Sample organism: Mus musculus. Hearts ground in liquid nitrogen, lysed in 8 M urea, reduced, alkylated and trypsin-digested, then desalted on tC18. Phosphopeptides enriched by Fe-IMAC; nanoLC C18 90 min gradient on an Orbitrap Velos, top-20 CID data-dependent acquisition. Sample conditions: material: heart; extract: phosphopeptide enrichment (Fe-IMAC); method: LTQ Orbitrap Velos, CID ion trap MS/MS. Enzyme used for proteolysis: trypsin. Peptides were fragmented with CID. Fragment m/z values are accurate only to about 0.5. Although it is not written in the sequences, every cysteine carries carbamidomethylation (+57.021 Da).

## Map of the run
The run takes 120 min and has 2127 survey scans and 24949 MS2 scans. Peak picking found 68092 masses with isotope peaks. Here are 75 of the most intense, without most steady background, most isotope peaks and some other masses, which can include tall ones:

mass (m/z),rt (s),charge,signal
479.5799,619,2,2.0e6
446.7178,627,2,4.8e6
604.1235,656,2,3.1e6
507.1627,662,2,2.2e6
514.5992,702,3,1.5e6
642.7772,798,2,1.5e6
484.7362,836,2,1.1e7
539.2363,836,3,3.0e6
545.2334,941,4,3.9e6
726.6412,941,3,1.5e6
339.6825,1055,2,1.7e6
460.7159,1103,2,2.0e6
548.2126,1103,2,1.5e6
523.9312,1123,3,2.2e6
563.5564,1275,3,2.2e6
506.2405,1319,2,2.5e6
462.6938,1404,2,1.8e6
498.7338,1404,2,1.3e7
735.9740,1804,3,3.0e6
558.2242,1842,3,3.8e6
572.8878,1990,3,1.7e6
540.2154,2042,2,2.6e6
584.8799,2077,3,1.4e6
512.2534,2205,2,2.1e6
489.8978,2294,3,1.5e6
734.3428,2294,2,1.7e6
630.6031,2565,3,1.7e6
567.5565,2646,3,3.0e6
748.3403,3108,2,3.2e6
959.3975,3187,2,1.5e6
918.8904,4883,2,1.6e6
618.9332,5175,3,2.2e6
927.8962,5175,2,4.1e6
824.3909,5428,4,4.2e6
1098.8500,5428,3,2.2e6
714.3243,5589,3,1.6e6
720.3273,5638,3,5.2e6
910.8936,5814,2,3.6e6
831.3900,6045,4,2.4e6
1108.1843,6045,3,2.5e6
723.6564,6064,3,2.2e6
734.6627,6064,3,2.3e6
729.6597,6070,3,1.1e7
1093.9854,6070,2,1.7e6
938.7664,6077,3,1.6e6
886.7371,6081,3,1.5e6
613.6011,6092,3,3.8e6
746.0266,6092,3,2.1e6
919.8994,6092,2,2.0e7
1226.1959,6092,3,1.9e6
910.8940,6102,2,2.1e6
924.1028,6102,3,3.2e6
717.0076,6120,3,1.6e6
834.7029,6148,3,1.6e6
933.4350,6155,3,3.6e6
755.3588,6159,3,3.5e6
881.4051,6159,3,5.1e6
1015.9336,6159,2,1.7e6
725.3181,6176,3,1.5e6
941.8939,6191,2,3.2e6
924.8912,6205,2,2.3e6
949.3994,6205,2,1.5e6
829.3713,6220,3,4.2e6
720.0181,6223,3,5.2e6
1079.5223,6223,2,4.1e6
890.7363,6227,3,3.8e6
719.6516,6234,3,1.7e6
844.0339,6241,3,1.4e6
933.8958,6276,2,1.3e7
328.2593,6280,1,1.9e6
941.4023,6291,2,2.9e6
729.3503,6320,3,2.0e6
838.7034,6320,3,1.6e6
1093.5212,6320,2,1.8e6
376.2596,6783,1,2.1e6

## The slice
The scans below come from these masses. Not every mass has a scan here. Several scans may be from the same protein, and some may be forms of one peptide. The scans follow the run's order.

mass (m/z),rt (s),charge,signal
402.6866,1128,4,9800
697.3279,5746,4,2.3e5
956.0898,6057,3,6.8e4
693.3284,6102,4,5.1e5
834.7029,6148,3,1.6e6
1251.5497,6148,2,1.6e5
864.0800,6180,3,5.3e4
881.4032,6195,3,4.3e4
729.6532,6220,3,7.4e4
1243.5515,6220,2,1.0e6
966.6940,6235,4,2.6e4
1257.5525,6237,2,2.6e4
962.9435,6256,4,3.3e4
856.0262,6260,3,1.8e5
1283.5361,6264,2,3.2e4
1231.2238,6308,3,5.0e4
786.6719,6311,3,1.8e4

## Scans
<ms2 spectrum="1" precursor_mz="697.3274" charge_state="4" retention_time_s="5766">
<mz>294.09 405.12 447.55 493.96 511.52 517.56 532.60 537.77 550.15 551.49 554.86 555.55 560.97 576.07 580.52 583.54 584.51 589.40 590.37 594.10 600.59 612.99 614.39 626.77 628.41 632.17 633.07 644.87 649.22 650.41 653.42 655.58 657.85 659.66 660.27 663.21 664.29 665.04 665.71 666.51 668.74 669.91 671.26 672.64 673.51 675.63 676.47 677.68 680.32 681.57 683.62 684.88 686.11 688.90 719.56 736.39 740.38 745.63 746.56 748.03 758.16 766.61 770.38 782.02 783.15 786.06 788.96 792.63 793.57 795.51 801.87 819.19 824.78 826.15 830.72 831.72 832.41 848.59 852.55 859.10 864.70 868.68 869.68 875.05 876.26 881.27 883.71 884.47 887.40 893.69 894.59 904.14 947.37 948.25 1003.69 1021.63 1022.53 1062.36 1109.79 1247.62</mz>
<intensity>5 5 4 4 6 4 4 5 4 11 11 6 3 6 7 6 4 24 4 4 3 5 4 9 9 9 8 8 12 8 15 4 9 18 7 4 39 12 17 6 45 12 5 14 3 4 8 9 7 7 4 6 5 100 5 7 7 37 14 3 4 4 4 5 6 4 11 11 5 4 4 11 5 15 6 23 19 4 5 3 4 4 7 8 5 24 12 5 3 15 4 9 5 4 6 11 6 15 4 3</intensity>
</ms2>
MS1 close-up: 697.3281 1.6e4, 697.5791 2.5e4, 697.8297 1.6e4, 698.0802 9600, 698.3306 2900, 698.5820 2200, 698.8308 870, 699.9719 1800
Annotated peaks: y4 551.49, y6 +QI 792.63, y7 +T 893.69, y8 +Q 1021.63, y12^2+ 766.61, b10^2+ 554.86, b11^2+ +F 628.41, b13^2+ +SM[Oxidation] 745.63, b14^2+ +F 819.19, b15^2+ +E 883.71, b15^3+ 589.40, b16^3+ +Q 632.17, b18^2+ +TQ 1062.36, b20^3+ +IQ 788.96, y8-H2O 1003.69, y6 M+1 793.57, y7 M+1 894.59, y8 M+1 1022.53
Candidate: KRIEGGSS[Phospho]NVFSM[Oxidation]FEQTQIQEFK
Confidence in the match: 0.60
Other possibilities: KRIEGGS[Phospho]SNVFSM[Oxidation]FEQTQIQEFK (0.20); KRIEGGSSNVFS[Phospho]M[Oxidation]FEQTQIQEFK (0.15)
Localization is not certain.
Protein: Myosin regulatory light chain 2, ventricular/cardiac muscle isoform (Myl2, P51667)

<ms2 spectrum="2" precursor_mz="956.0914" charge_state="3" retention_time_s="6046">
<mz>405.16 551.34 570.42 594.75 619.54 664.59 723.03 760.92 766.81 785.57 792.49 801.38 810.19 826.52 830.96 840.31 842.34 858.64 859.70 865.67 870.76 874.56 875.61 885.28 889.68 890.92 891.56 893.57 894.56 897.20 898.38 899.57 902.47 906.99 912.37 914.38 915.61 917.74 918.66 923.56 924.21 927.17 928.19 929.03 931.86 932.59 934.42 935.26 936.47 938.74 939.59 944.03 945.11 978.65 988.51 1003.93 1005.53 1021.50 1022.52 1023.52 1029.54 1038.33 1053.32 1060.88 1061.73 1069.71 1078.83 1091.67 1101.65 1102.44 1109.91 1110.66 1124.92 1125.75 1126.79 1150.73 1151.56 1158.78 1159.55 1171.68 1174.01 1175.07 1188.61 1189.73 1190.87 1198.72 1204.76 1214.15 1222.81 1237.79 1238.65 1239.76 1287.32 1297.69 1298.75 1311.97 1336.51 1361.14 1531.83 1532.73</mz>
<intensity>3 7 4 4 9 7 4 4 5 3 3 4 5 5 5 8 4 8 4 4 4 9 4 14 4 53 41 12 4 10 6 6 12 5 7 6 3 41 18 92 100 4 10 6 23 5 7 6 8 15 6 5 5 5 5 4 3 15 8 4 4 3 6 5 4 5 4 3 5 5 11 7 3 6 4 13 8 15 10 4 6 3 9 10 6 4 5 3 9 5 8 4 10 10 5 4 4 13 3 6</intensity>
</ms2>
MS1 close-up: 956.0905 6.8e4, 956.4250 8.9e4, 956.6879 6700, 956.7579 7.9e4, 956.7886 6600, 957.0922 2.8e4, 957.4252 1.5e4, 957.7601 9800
Annotated peaks: y4 551.34, y5 +I 664.59, y6 +Q 792.49, y7 +T 893.57, y8 +Q 1021.50, y9 +E 1150.73, y10 +F 1297.69, y11^2+ +M[Oxidation] 723.03, y12 +S 1531.83, y13^2+ +F 840.31, y14^2+ +V 889.68, b10 1188.61, b13^2+ +FSM[Oxidation] 785.57, b19^2+ 1158.78, b20^2+ +Q 1222.81, b21^2+ +E 1287.32, b11-H3PO4^2+ 619.54, b14-H3PO4^2+ 810.19, b15-H3PO4^2+ 874.56, b16-H3PO4^2+ 938.74, b18-H3PO4^2+ 1053.32, b19-H3PO4^2+ 1109.91, b22-H3PO4^2+ 1311.97, y7 M+1 894.56, y8 M+1 1022.52, y9 M+1 1151.56, y10 M+1 1298.75
Candidate: KRIEGGS[Phospho]S[Phospho]NVFSM[Oxidation]FEQTQIQEFK
Confidence in the match: 0.70
Other possibilities: KRIEGGSS[Phospho]NVFS[Phospho]M[Oxidation]FEQTQIQEFK (0.15); KRIEGGS[Phospho]SNVFS[Phospho]M[Oxidation]FEQTQIQEFK (0.10)
Localization is not certain.
Protein: Myosin regulatory light chain 2, ventricular/cardiac muscle isoform (Myl2, P51667)

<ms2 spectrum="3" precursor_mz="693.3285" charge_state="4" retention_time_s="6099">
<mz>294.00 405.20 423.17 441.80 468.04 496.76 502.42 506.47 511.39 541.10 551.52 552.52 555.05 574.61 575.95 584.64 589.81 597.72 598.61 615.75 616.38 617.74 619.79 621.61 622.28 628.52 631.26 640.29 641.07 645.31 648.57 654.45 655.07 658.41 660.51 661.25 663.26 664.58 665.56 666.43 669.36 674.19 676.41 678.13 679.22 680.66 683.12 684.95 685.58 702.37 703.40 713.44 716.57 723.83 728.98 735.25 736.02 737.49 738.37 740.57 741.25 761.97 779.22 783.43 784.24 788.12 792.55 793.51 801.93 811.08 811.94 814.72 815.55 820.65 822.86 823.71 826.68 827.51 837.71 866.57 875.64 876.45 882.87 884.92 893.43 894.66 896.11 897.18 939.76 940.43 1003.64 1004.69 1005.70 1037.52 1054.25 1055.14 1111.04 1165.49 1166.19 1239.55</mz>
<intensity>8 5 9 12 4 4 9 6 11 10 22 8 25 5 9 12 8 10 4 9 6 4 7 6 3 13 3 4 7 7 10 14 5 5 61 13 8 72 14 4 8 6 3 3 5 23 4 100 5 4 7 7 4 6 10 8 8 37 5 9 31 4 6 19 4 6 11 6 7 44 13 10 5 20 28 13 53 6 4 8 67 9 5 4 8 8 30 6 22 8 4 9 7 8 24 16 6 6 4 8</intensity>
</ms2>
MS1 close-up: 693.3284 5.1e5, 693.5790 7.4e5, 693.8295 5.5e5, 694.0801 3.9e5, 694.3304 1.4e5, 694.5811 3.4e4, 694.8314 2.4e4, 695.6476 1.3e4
Annotated peaks: y3 +EFK 423.17, y4 +Q 551.52, y5 +I 664.58, y6 +Q 792.55, y7 +T 893.43, y9^2+ +EQ 575.95, b5 584.64, b13^2+ 737.49, b14^2+ +F 811.08, b16^2+ +EQ 939.76, b17^3+ +T 660.51, b18^2+ +Q 1054.25, y8-NH3 1004.69, b14-H3PO4^2+ 761.97, b15-H3PO4^2+ or b21^3+ 826.68, y4 M+1 552.52, y5 M+1 665.56, y6 M+1 793.51, y8-NH3 M+1 1005.70
Candidate: KRIEGGSSNVFS[Phospho]MFEQTQIQEFK
Confidence in the match: 0.55
Other possibilities: KRIEGGSS[Phospho]NVFSMFEQTQIQEFK (0.30); KRIEGGS[Phospho]SNVFSMFEQTQIQEFK (0.15)
Localization is not certain.
Protein: Myosin regulatory light chain 2, ventricular/cardiac muscle isoform (Myl2, P51667)

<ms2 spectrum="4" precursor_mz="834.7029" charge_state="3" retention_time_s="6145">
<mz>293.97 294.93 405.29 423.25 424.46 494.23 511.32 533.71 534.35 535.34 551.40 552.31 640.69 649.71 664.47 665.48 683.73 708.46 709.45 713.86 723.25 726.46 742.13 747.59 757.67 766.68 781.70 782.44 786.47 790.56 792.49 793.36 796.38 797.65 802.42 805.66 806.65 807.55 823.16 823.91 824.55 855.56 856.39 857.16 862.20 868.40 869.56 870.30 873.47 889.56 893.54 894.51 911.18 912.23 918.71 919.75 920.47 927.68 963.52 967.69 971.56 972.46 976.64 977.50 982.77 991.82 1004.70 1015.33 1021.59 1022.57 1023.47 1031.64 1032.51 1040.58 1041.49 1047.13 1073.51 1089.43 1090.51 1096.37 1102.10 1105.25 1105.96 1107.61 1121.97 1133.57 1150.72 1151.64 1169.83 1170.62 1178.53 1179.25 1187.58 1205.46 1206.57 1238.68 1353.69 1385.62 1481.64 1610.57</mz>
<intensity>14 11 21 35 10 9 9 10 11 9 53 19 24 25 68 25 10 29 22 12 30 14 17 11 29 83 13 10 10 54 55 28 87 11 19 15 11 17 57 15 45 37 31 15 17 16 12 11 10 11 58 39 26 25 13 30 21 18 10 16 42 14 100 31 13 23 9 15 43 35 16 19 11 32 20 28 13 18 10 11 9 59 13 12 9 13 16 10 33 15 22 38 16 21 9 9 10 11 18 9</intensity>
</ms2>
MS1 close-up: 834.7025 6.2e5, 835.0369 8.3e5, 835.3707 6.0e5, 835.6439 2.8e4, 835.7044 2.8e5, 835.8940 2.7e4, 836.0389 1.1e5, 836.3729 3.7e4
Annotated peaks: y3 +EFK 423.25, y4 +Q 551.40, y5 +I 664.47, y6 +Q 792.49, y7 +T 893.54, y8 +Q 1021.59, y8^2+ 511.32, y9 +E 1150.72, y10^2+ +F 649.71, y11^2+ +M[Oxidation] 723.25, y12^2+ +S 766.68, y14^2+ +VF 889.56, y17^2+ +S[Phospho]SN 1073.51, y18^2+ +G 1102.10, b9 971.56, b11 +SM[Oxidation] 1205.46, b13 +FE 1481.64, b14^2+ +Q 805.66, b17^2+ +TQI 976.64, b18^2+ +Q 1040.58, b19^2+ +E 1105.25, b20^2+ +F 1178.53, y3-H2O 405.29, y4-NH3 534.35, y9-NH3 1133.57, b8-H3PO4 726.46, b9-H3PO4 873.47, b17-H3PO4^2+ 927.68, b18-H3PO4^2+ 991.82, b18-H2O^2+ 1031.64, b20-H2O^2+ 1169.83, b14-H2O^2+ or a8 796.38, parent-H3PO4^3+ 802.42, y4 M+1 552.31, y5 M+1 665.48, y6 M+1 793.36, y7 M+1 894.51, b9 M+1 972.46, y9 M+1 1151.64, b11 M+1 1206.57
Candidate: IEGGS[Phospho]SNVFSM[Oxidation]FEQTQIQEFK
Confidence in the match: 0.50
Other possibilities: IEGGSS[Phospho]NVFSM[Oxidation]FEQTQIQEFK (0.50)
Localization is not certain.
Protein: Myosin regulatory light chain 2, ventricular/cardiac muscle isoform (Myl2, P51667)

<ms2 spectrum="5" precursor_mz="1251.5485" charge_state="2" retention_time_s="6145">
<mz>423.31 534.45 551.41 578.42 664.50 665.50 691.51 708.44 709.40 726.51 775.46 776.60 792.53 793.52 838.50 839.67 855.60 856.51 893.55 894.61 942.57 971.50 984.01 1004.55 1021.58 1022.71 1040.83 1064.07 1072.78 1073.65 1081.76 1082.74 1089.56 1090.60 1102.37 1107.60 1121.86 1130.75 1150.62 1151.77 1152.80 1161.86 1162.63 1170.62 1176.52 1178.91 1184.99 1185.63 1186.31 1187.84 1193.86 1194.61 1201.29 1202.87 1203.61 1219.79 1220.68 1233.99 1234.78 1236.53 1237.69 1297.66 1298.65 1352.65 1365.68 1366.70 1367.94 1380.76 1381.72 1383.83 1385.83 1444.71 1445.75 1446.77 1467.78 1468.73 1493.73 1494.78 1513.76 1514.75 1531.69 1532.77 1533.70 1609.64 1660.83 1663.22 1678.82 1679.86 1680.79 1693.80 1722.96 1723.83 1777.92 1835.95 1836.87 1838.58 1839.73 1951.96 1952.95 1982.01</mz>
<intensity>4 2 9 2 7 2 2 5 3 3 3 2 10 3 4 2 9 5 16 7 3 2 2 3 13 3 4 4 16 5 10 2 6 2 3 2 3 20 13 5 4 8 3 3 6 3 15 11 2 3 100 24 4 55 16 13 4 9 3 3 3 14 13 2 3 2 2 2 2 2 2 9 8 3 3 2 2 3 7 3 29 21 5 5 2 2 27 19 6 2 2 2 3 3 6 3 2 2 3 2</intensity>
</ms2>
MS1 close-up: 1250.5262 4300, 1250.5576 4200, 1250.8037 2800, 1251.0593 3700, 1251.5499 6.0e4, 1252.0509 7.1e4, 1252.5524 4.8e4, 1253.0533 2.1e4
Annotated peaks: y3 +EFK 423.31, y4 +Q 551.41, y5 +I 664.50, y6 +Q 792.53, y7 +T 893.55, y8 +Q 1021.58, y9 +E 1150.62, y10 +F 1297.66, y11 +M[Oxidation] 1444.71, y12 +S 1531.69, y13 +F 1678.82, y14 +V 1777.92, y19^2+ 1130.75, b9 971.50, b12 +SM[Oxidation]F 1352.65, b14 +EQ 1609.64, b17 +TQI 1951.96, y6-NH3 775.46, y8-NH3 1004.55, y12-H2O 1513.76, y13-H2O 1660.83, y19-H3PO4^2+ 1081.76, b8-H3PO4 726.51, b11-H3PO4 1107.60, b13-H3PO4 1383.83, b18-H3PO4 1982.01, parent-H3PO4^2+ 1202.87, y5 M+1 665.50, y6 M+1 793.52, y7 M+1 894.61, y8 M+1 1022.71, y9 M+1 1151.77, y10 M+1 1298.65, y11 M+1 1445.75, y12 M+1 1532.77, y13 M+1 1679.86
Candidate: IEGGS[Phospho]SNVFSM[Oxidation]FEQTQIQEFK
Confidence in the match: 0.50
Other possibilities: IEGGSS[Phospho]NVFSM[Oxidation]FEQTQIQEFK (0.45)
Localization is not certain.
Protein: Myosin regulatory light chain 2, ventricular/cardiac muscle isoform (Myl2, P51667)

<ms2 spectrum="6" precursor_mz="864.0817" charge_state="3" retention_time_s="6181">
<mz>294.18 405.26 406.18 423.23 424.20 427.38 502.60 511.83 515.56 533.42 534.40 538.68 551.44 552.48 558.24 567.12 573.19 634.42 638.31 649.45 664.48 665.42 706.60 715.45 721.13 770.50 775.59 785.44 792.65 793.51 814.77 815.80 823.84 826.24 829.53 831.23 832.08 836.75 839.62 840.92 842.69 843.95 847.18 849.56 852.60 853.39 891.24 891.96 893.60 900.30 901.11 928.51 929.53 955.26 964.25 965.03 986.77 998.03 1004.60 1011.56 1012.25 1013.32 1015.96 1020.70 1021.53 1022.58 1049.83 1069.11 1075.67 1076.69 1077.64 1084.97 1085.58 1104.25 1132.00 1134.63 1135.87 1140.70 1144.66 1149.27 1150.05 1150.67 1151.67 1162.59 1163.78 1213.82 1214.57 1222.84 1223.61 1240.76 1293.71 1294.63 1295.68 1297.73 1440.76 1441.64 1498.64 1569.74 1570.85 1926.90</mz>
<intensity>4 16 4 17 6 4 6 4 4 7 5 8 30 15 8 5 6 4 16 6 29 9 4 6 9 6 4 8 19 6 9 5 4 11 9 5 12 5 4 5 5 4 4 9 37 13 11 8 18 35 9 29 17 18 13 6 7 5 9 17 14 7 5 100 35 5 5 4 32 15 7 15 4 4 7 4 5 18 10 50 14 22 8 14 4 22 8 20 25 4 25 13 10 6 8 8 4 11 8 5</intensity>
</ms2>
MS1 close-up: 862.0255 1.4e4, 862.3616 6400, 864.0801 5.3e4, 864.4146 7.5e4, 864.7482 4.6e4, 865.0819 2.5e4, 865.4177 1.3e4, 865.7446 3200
Annotated peaks: y2 +FK 294.18, y3 +E 423.23, y4 +Q 551.44, y5 +I 664.48, y6 +Q 792.65, y7 +T 893.60, y9 +EQ 1150.67, y10 +F 1297.73, y10^2+ 649.45, y13^2+ +FSM 832.08, b3 +[Formyl]-RIE 427.38, b7 715.45, b8 +N 829.53, b9 +V 928.51, b10 +F 1075.67, b10^2+ 538.68, b11 +S 1162.59, b12 +M 1293.71, b13 +F 1440.76, b13^2+ 721.13, b14 +E 1569.74, b14^2+ 785.44, b15^2+ +Q 849.56, b16^2+ +T 900.30, b17 +Q 1926.90, b17^2+ 964.25, b18^2+ +I 1020.70, b19^2+ +Q 1084.97, b20^2+ +E 1149.27, b21^2+ +F 1222.84, y3-H2O 405.26, y4-H2O 533.42, y6-NH3 775.59, y8-NH3 1004.60, b11-H2O 1144.66, b12-H2O^2+ 638.31, b16-H2O^2+ 891.24, b17-H2O^2+ 955.26, b18-H2O^2+ 1011.56, b21-H2O^2+ 1213.82, y3-H2O M+1 406.18, y3 M+1 424.20, y5 M+1 665.42, y6 M+1 793.51, b9 M+1 929.53, b10 M+1 1076.69, y9 M+1 1151.67, b11 M+1 1163.78, b12 M+1 1294.63, b13 M+1 1441.64, b14 M+1 1570.85
Candidate: [Formyl]-RIEGGSSNVFSMFEQTQIQEFK
Confidence in the match: 0.75
Other possibilities: none
Protein: Myosin regulatory light chain 2, ventricular/cardiac muscle isoform (Myl2, P51667), if the peptide is right

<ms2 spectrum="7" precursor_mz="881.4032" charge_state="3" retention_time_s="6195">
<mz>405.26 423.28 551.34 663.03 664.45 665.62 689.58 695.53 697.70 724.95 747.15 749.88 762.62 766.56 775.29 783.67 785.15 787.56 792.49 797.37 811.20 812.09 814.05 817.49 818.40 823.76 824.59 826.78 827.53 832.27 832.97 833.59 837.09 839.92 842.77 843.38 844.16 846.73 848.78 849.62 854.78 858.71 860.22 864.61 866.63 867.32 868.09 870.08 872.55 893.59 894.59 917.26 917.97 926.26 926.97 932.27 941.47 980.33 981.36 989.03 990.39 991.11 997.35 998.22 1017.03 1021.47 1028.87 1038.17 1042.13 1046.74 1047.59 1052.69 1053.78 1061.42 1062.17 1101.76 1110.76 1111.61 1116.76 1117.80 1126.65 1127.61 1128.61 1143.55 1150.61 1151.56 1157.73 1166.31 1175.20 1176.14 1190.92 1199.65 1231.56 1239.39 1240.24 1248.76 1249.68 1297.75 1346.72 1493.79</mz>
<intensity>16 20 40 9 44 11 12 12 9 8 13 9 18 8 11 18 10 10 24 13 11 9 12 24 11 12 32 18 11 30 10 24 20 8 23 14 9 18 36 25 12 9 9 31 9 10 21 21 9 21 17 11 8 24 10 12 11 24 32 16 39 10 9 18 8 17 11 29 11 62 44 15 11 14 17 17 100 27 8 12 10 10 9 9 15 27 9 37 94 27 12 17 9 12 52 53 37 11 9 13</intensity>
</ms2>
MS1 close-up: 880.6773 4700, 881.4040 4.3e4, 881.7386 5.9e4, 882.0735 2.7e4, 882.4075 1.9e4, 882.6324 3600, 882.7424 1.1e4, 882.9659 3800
Annotated peaks: y3 +EFK 423.28, y4 +Q 551.34, y5 +I 664.45, y6 +Q 792.49, y7 +T 893.59, y8 +Q 1021.47, y9 +E 1150.61, y10 +F 1297.75, y13^2+ +FSM 832.27, b9 980.33, b13^2+ 747.15, b16^2+ +EQT 926.26, b17^2+ +Q 990.39, b18^2+ +I 1046.74, b19^2+ +Q 1110.76, b20^2+ +E 1175.20, b21^2+ +F 1248.76, y3-H2O 405.26, b14-H3PO4^2+ 762.62, b20-H2O^2+ 1166.31, b21-H3PO4^2+ 1199.65, parent-H3PO4^3+ 848.78, y5 M+1 665.62
Candidate: RIEGGS[Phospho]SNVFSMFEQTQIQEFK
Confidence in the match: 0.40
Other possibilities: RIEGGSS[Phospho]NVFSMFEQTQIQEFK (0.40); RIEGGSSNVFS[Phospho]MFEQTQIQEFK (0.15)
Localization is not certain.
Protein: Myosin regulatory light chain 2, ventricular/cardiac muscle isoform (Myl2, P51667)

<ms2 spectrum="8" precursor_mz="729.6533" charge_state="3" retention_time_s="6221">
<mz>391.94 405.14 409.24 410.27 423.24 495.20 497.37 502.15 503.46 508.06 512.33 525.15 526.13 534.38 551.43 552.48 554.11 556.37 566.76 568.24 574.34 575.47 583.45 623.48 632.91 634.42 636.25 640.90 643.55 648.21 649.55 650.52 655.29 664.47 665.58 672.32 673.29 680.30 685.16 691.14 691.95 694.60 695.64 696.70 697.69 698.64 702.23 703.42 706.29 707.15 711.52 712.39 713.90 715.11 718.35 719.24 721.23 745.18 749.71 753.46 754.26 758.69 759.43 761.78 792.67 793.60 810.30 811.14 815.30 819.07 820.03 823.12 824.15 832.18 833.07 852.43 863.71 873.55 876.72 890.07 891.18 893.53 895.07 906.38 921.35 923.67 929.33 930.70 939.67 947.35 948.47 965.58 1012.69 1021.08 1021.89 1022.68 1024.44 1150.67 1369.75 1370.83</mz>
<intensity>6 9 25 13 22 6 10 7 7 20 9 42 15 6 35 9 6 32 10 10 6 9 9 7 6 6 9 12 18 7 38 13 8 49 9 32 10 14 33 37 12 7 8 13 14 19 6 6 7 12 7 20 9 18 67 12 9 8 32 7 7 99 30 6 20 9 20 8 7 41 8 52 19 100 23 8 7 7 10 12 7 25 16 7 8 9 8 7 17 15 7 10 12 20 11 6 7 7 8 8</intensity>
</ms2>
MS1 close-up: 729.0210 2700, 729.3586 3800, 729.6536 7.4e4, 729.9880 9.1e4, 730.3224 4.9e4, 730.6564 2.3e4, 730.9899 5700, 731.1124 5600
Annotated peaks: y3 +EFK 423.24, y4 +Q 551.43, y5 +I 664.47, y6 +Q 792.67, y7 +T 893.53, y9 +EQ 1150.67, y11^2+ +MF 715.11, y12^2+ +S 758.69, y13^2+ +F 832.18, b5 525.15, b6 +F 672.32, b7 +S 759.43, b12^2+ 698.64, b14^2+ +QI 819.07, b16^2+ +QE 947.35, b17^2+ +F 1021.08, y4-NH3 534.38, b4-NH3 409.24, b6-H3PO4 574.34, b6-NH3 655.29, b13-H2O^2+ 753.46, y10^2+ or b12-H3PO4^2+ 649.55, b5 M+1 526.13, y4 M+1 552.48, y5 M+1 665.58, b6 M+1 673.29, y6 M+1 793.60
Candidate: GSS[Phospho]NVFSMFEQTQIQEFK
Confidence in the match: 0.55
Other possibilities: GS[Phospho]SNVFSMFEQTQIQEFK (0.40)
Localization is not certain.
Protein: Myosin regulatory light chain 2, ventricular/cardiac muscle isoform (Myl2, P51667)

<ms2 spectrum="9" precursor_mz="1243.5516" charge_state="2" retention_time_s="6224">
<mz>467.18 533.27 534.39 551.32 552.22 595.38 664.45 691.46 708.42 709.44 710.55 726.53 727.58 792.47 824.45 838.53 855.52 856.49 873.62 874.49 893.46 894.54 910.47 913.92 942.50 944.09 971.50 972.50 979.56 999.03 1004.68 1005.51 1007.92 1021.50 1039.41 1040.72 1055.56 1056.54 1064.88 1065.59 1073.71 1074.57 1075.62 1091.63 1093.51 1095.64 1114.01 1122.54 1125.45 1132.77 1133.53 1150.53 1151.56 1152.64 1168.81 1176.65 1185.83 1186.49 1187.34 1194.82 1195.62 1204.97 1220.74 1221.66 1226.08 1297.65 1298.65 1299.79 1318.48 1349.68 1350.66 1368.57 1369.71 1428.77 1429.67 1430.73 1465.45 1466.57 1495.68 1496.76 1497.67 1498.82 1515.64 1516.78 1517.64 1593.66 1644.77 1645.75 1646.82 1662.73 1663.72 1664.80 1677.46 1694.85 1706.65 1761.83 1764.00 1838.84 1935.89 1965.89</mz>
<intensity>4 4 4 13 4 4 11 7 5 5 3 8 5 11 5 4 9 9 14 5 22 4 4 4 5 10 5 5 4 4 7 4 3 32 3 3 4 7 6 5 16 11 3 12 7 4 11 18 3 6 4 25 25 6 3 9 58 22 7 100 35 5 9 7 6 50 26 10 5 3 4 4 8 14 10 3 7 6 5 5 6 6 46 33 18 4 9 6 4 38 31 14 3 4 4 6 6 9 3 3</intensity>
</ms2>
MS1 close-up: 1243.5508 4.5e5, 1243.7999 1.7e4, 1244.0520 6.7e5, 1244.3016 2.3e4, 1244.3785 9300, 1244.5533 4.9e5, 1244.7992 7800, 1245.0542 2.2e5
Annotated peaks: y4 551.32, y5 +I 664.45, y6 +Q 792.47, y7 +T 893.46, y8 +Q 1021.50, y9 +E 1150.53, y10 +F 1297.65, y11 +M 1428.77, y12 +S 1515.64, y13 +F 1662.73, y14 +V 1761.83, y17^2+ +SS[Phospho]N 1065.59, y19^2+ +GG 1122.54, b8 824.45, b9 +F 971.50, b13 1465.45, b14 +Q 1593.66, b17 +TQI 1935.89, y4-H2O 533.27, y12-H2O 1497.67, y13-H2O 1644.77, y19-H3PO4^2+ 1073.71, b12-H2O 1318.48, b14-H3PO4 1495.68, b18-H3PO4 1965.89, parent-H3PO4^2+ 1194.82, y4 M+1 552.22, y7 M+1 894.54, y10 M+1 1298.65, y11 M+1 1429.67, b13 M+1 1466.57, b14-H3PO4 M+1 1496.76, y12 M+1 1516.78, y13 M+1 1663.72
Candidate: IEGGSS[Phospho]NVFSMFEQTQIQEFK
Confidence in the match: 0.55
Other possibilities: IEGGS[Phospho]SNVFSMFEQTQIQEFK (0.45)
Localization is not certain.
Protein: Myosin regulatory light chain 2, ventricular/cardiac muscle isoform (Myl2, P51667)

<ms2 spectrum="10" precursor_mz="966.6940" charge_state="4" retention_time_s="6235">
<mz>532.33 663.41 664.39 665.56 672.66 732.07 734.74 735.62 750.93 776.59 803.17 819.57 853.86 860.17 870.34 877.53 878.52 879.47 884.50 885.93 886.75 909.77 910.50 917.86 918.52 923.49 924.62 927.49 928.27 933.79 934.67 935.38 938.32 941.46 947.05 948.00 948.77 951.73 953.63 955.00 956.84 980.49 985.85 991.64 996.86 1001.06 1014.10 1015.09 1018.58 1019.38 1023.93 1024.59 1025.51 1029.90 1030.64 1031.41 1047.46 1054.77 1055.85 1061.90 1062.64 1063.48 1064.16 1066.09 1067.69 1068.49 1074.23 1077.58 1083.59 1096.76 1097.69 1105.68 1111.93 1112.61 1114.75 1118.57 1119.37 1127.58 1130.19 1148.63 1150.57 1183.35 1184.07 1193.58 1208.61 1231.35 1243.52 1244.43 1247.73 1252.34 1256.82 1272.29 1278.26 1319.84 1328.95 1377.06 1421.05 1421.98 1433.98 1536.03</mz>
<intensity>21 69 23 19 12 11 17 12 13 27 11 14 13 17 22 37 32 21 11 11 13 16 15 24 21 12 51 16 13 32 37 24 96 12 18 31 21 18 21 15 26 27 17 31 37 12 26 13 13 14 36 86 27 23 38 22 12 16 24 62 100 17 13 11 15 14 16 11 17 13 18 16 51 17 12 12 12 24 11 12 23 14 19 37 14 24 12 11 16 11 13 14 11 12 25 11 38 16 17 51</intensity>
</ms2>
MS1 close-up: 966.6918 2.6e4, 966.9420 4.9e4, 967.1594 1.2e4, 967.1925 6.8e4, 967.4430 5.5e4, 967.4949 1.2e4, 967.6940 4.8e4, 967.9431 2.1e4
Annotated peaks: y4 532.33, y5 +M 663.41, y6 +I 776.59, y7 +T 877.53, y8 +F 1024.59, y20^2+ 1252.34, b9 980.49, b10 +F 1127.58, b14^2+ 819.57, b16^2+ +QT 933.79, b18^2+ +QI 1054.77, b19^2+ +Q 1118.57, b20^2+ +E 1183.35, b21^2+ +F 1256.82, b24^2+ +KEA 1421.05, b25^3+ +F 996.86, b28^3+ +TIM 1111.93, y9-H2O 1077.58, y5 M+1 664.39, y8 M+1 1025.51
Candidate: RIEGGSS[Phospho]NVFSM[Oxidation]FEQTQIQEFKEAFTIMDQNR
Confidence in the match: 0.45
Other possibilities: RIEGGS[Phospho]SNVFSM[Oxidation]FEQTQIQEFKEAFTIMDQNR (0.35); RIEGGSSNVFS[Phospho]M[Oxidation]FEQTQIQEFKEAFTIMDQNR (0.15)
Localization is not certain.
Protein: Myosin regulatory light chain 2, ventricular/cardiac muscle isoform (Myl2, P51667)

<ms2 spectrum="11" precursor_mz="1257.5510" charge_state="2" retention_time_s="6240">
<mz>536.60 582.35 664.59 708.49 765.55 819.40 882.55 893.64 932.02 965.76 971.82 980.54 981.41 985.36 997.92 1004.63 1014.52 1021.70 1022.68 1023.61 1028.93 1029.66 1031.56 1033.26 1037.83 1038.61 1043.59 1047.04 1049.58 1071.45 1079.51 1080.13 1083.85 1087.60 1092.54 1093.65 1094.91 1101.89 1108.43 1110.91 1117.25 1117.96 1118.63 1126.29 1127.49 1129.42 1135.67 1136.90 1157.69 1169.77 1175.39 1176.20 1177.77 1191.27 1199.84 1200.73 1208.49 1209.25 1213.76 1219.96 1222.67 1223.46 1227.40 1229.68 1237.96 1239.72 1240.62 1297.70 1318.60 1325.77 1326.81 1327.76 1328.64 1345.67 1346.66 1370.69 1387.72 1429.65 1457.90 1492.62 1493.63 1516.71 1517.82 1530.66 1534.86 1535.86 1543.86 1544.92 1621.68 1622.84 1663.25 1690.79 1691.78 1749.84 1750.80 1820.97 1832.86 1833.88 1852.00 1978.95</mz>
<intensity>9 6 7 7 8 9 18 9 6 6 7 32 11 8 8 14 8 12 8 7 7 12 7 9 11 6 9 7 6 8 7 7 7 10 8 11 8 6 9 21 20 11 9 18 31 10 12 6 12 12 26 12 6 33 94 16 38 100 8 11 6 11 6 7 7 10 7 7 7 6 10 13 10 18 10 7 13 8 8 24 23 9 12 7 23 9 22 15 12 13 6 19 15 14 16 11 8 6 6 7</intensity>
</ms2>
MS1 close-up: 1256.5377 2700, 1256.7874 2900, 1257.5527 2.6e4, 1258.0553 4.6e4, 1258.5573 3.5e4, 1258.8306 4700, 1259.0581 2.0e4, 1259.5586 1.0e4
Annotated peaks: y6 765.55, y7 +Q 893.64, y9 +FE 1169.77, y11 +SM 1387.72, y12 +F 1534.86, b9 980.54, b10 +F 1127.49, b12 +SM 1345.67, b13 +F 1492.62, b14 +E 1621.68, b15 +Q 1749.84, b17 +TQ 1978.95, y8-H2O 1004.63, y11-NH3 1370.69, b6-H3PO4 582.35, b9-H3PO4 882.55, b10-H3PO4 1029.66, b16-H2O 1832.86, b20-H3PO4^2+ 1126.29, parent-H3PO4^2+ 1208.49, b9 M+1 981.41, b12 M+1 1346.66, b13 M+1 1493.63, y12 M+1 1535.86, b14 M+1 1622.84, b15 M+1 1750.80
Candidate: RIEGGS[Phospho]SNVFSMFEQTQIQEF
Confidence in the match: 0.50
Other possibilities: RIEGGSS[Phospho]NVFSMFEQTQIQEF (0.50)
Localization is not certain.
Protein: Myosin regulatory light chain 2, ventricular/cardiac muscle isoform (Myl2, P51667)

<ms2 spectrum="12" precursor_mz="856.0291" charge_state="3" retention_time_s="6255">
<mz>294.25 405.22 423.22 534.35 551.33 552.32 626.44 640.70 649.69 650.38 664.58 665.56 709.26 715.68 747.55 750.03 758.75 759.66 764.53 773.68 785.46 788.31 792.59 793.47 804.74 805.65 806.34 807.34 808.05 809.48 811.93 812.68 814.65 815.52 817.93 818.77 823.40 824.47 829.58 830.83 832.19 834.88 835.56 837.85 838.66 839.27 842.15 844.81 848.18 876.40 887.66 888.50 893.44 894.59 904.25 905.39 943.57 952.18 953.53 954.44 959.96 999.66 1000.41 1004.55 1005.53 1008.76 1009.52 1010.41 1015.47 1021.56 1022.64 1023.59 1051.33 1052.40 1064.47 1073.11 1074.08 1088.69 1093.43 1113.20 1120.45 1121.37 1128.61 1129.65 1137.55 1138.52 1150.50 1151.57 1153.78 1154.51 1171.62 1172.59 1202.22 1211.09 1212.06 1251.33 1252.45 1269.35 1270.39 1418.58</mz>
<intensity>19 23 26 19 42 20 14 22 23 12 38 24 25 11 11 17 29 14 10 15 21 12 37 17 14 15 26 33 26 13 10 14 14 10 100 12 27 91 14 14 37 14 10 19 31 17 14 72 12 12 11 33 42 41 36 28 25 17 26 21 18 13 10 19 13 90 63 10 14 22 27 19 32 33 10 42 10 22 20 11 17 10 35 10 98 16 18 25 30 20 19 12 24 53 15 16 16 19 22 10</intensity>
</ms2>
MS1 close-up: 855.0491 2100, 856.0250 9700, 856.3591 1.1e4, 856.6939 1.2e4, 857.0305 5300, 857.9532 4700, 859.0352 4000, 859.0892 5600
Annotated peaks: y2 +FK 294.25, y3 +E 423.22, y4 +Q 551.33, y5 +I 664.58, y6 +Q 792.59, y7 +T 893.44, y8 +Q 1021.56, y9 +E 1150.50, y13^2+ 832.19, b8 904.25, b9 +F 1051.33, b11 +SM 1269.35, b17^2+ 1008.76, y3-H2O 405.22, y8-NH3 1004.55, b8-H3PO4 806.34, b14-H3PO4^2+ 788.31, y4 M+1 552.32, y6 M+1 793.47, y8-NH3 M+1 1005.53
Candidate: IEGGS[Phospho]S[Phospho]NVFSMFEQTQIQEFK
Confidence in the match: 0.95
Other possibilities: none
Protein: Myosin regulatory light chain 2, ventricular/cardiac muscle isoform (Myl2, P51667)

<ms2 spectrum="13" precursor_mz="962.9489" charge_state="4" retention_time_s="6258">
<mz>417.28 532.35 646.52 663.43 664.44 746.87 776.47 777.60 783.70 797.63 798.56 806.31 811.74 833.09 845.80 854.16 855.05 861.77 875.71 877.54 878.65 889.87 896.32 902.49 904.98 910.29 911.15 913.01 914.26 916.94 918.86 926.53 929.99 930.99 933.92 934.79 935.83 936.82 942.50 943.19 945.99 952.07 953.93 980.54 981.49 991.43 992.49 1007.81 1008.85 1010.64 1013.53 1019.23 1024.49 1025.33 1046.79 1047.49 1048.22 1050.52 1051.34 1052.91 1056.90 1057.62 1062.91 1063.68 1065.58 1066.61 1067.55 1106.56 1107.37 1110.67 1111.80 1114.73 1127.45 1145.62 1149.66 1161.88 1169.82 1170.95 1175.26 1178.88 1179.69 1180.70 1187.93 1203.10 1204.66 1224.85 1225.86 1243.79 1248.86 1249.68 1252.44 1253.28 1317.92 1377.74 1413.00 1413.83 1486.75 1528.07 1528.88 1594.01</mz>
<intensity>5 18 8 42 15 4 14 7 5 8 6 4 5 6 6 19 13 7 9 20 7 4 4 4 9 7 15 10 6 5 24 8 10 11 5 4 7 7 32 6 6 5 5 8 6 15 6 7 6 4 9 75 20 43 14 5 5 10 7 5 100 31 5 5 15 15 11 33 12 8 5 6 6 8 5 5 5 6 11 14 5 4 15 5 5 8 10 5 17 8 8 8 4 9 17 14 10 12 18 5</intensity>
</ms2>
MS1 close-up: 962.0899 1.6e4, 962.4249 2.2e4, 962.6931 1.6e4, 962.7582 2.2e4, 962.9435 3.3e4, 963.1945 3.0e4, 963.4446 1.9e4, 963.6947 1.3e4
Annotated peaks: y3 +QNR 417.28, y4 +D 532.35, y5 +M 663.43, y6 +I 776.47, y7 +T 877.54, y8 +F 1024.49, y17^2+ 1050.52, y18^2+ +Q 1114.73, y26^3+ 1057.62, b9 980.54, b13^2+ 746.87, b15^2+ +EQ 875.71, b23^2+ 1377.74, b23^3+ 918.86, b24^3+ +A 942.50, b25^2+ +F 1486.75, b26^3+ +T 1025.33, b27^2+ +I 1594.01, b28^3+ +M 1106.56, b30^3+ or y30-H2O^3+ 1187.93, b31^3+ or y31-H2O^3+ 1225.86, y5 M+1 664.44, y6 M+1 777.60, y7 M+1 878.65
Candidate: RIEGGS[Phospho]SNVFSMFEQTQ[Deamidated]IQEFKEAFTIMDQNR
Confidence in the match: 0.30
Other possibilities: RIEGGS[Phospho]SNVFSMFEQ[Deamidated]TQIQEFKEAFTIMDQNR (0.25); RIEGGS[Phospho]SNVFSMFEQTQIQ[Deamidated]EFKEAFTIMDQNR (0.15); RIEGGS[Phospho]SNVFSMFEQTQIQEFKEAFTIMDQNR picked at isotope +1 (0.05)
Deamidation and a 13C precursor both add about 1 Da.
Protein: Myosin regulatory light chain 2, ventricular/cardiac muscle isoform (Myl2, P51667), if the peptide is right

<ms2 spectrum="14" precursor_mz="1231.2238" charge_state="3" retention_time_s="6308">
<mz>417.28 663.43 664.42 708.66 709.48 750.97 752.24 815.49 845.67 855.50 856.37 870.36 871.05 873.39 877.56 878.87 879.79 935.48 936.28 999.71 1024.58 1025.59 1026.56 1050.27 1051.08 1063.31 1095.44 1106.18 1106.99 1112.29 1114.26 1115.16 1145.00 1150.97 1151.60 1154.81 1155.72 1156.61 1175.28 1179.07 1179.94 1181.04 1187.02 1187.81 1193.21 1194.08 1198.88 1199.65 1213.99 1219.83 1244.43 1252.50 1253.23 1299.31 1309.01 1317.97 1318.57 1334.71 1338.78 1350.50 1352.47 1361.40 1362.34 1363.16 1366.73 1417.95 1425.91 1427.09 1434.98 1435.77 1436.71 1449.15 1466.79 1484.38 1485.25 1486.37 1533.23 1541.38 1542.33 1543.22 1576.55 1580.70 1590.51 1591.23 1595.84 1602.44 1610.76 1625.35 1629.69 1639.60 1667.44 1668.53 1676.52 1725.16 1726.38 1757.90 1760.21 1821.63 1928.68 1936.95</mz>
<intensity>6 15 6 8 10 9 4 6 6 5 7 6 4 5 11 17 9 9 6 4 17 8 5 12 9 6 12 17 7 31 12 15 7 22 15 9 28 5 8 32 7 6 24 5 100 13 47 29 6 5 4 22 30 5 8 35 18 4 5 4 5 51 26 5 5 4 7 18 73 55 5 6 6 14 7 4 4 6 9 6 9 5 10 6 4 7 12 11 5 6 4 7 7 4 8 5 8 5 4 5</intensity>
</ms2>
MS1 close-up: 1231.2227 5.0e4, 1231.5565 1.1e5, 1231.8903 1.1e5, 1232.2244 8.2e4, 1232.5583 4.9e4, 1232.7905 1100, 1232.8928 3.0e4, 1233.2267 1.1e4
Annotated peaks: y3 +QNR 417.28, y5 +MD 663.43, y7 +TI 877.56, y8 +F 1024.58, y9 +A 1095.44, y15^2+ 935.48, y16^2+ +Q 999.71, y17^2+ +T 1050.27, y18^2+ +Q 1114.26, y20^2+ +FE 1252.50, y21^2+ +M 1317.97, y22^2+ +S 1361.40, y23^2+ +F 1434.98, y24^2+ +V 1484.38, y25^2+ +N 1541.38, y27^2+ +S[Phospho]S 1668.53, b22^2+ 1299.31, b27^2+ 1580.70, y13-H2O 1610.76, b9-H3PO4 873.39, b12-H2O 1318.57, b14-NH3 1576.55, y21^3+ or y14^2+ 878.87, parent-H3PO4^3+ 1198.88, y5 M+1 664.42, y8 M+1 1025.59
Candidate: IEGGS[Phospho]SNVFSMFEQTQIQEFKEAFTIMDQNR
Confidence in the match: 0.55
Other possibilities: IEGGSS[Phospho]NVFSMFEQTQIQEFKEAFTIMDQNR (0.40)
Localization is not certain.
Protein: Myosin regulatory light chain 2, ventricular/cardiac muscle isoform (Myl2, P51667)

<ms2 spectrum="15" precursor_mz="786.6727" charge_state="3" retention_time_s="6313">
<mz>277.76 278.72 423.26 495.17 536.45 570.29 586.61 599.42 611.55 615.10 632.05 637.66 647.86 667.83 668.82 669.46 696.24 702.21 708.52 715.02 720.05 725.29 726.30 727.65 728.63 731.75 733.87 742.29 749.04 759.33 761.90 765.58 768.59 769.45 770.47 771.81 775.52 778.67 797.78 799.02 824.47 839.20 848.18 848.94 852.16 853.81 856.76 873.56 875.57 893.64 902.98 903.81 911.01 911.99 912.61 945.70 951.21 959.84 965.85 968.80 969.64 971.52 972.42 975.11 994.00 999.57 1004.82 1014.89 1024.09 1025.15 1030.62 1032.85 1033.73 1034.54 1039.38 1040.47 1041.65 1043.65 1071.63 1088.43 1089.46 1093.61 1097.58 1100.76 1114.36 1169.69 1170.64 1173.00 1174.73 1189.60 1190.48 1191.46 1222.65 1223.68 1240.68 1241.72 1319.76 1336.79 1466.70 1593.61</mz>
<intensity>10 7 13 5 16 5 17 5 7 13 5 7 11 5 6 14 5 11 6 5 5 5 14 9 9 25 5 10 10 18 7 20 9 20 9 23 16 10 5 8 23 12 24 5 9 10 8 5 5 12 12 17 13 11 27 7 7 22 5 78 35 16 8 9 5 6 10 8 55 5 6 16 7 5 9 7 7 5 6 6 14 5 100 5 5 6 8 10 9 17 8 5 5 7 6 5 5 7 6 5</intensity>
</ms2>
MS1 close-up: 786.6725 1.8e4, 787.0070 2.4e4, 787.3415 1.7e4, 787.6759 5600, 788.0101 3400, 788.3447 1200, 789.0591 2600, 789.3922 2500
Annotated peaks: y3 +QEF 423.26, y4 +I 536.45, y6 +TQ 765.58, y7 +Q 893.64, y9 +FE 1169.69, b7 725.29, b8 +V 824.47, b9 +F 971.52, b11 +SM 1189.60, b12 +F 1336.79, b14 +EQ 1593.61, b15^2+ +T 848.18, b17^2+ +QI 968.80, b18^2+ +Q 1032.85, y7-H2O 875.57, b9-H3PO4 873.56, b15-H3PO4^2+ 799.02, b15-H2O^2+ 839.20, b16-H2O^2+ 902.98, b9 M+1 972.42, b11 M+1 1190.48
Candidate: IEGGS[Phospho]SNVFSMFEQTQIQEF
Confidence in the match: 0.45
Other possibilities: IEGGSS[Phospho]NVFSMFEQTQIQEF (0.45)
Localization is not certain.
Protein: Myosin regulatory light chain 2, ventricular/cardiac muscle isoform (Myl2, P51667)

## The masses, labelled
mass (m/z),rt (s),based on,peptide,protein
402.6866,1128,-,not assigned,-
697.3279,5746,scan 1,KRIEGGSS[Phospho]NVFSM[Oxidation]FEQTQIQEFK (site uncertain),Myl2
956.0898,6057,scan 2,KRIEGGS[Phospho]S[Phospho]NVFSM[Oxidation]FEQTQIQEFK (site uncertain),Myl2
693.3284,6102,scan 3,KRIEGGSSNVFS[Phospho]MFEQTQIQEFK (site uncertain),Myl2
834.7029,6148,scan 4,IEGGS[Phospho]SNVFSM[Oxidation]FEQTQIQEFK (site uncertain),Myl2
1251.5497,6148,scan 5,IEGGS[Phospho]SNVFSM[Oxidation]FEQTQIQEFK (site uncertain),Myl2
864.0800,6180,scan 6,[Formyl]-RIEGGSSNVFSMFEQTQIQEFK (uncertain),"Myl2, if the peptide is right"
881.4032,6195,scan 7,RIEGGS[Phospho]SNVFSMFEQTQIQEFK (site uncertain),Myl2
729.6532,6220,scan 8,GSS[Phospho]NVFSMFEQTQIQEFK (site uncertain),Myl2
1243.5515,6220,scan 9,IEGGSS[Phospho]NVFSMFEQTQIQEFK (site uncertain),Myl2
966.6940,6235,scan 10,RIEGGSS[Phospho]NVFSM[Oxidation]FEQTQIQEFKEAFTIMDQNR (site uncertain),Myl2
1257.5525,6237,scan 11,RIEGGS[Phospho]SNVFSMFEQTQIQEF (site uncertain),Myl2
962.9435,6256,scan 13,RIEGGS[Phospho]SNVFSMFEQTQ[Deamidated]IQEFKEAFTIMDQNR (only a guess),"Myl2, if the peptide is right"
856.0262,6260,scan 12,IEGGS[Phospho]S[Phospho]NVFSMFEQTQIQEFK,Myl2
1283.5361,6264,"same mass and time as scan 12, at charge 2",IEGGS[Phospho]S[Phospho]NVFSMFEQTQIQEFK,Myl2
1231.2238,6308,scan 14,IEGGS[Phospho]SNVFSMFEQTQIQEFKEAFTIMDQNR (site uncertain),Myl2
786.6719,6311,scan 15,IEGGS[Phospho]SNVFSMFEQTQIQEF (site uncertain),Myl2

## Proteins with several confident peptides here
- Scans 1, 2, 3, 4, 5, 7, 8, 9, 10, 11, 12, 14 and 15: 8 peptides of Myosin regulatory light chain 2, ventricular/cardiac muscle isoform (Myl2, P51667). These scans cover residues 8-40 of its 166 residues. Scans 6 and 13 may belong here too.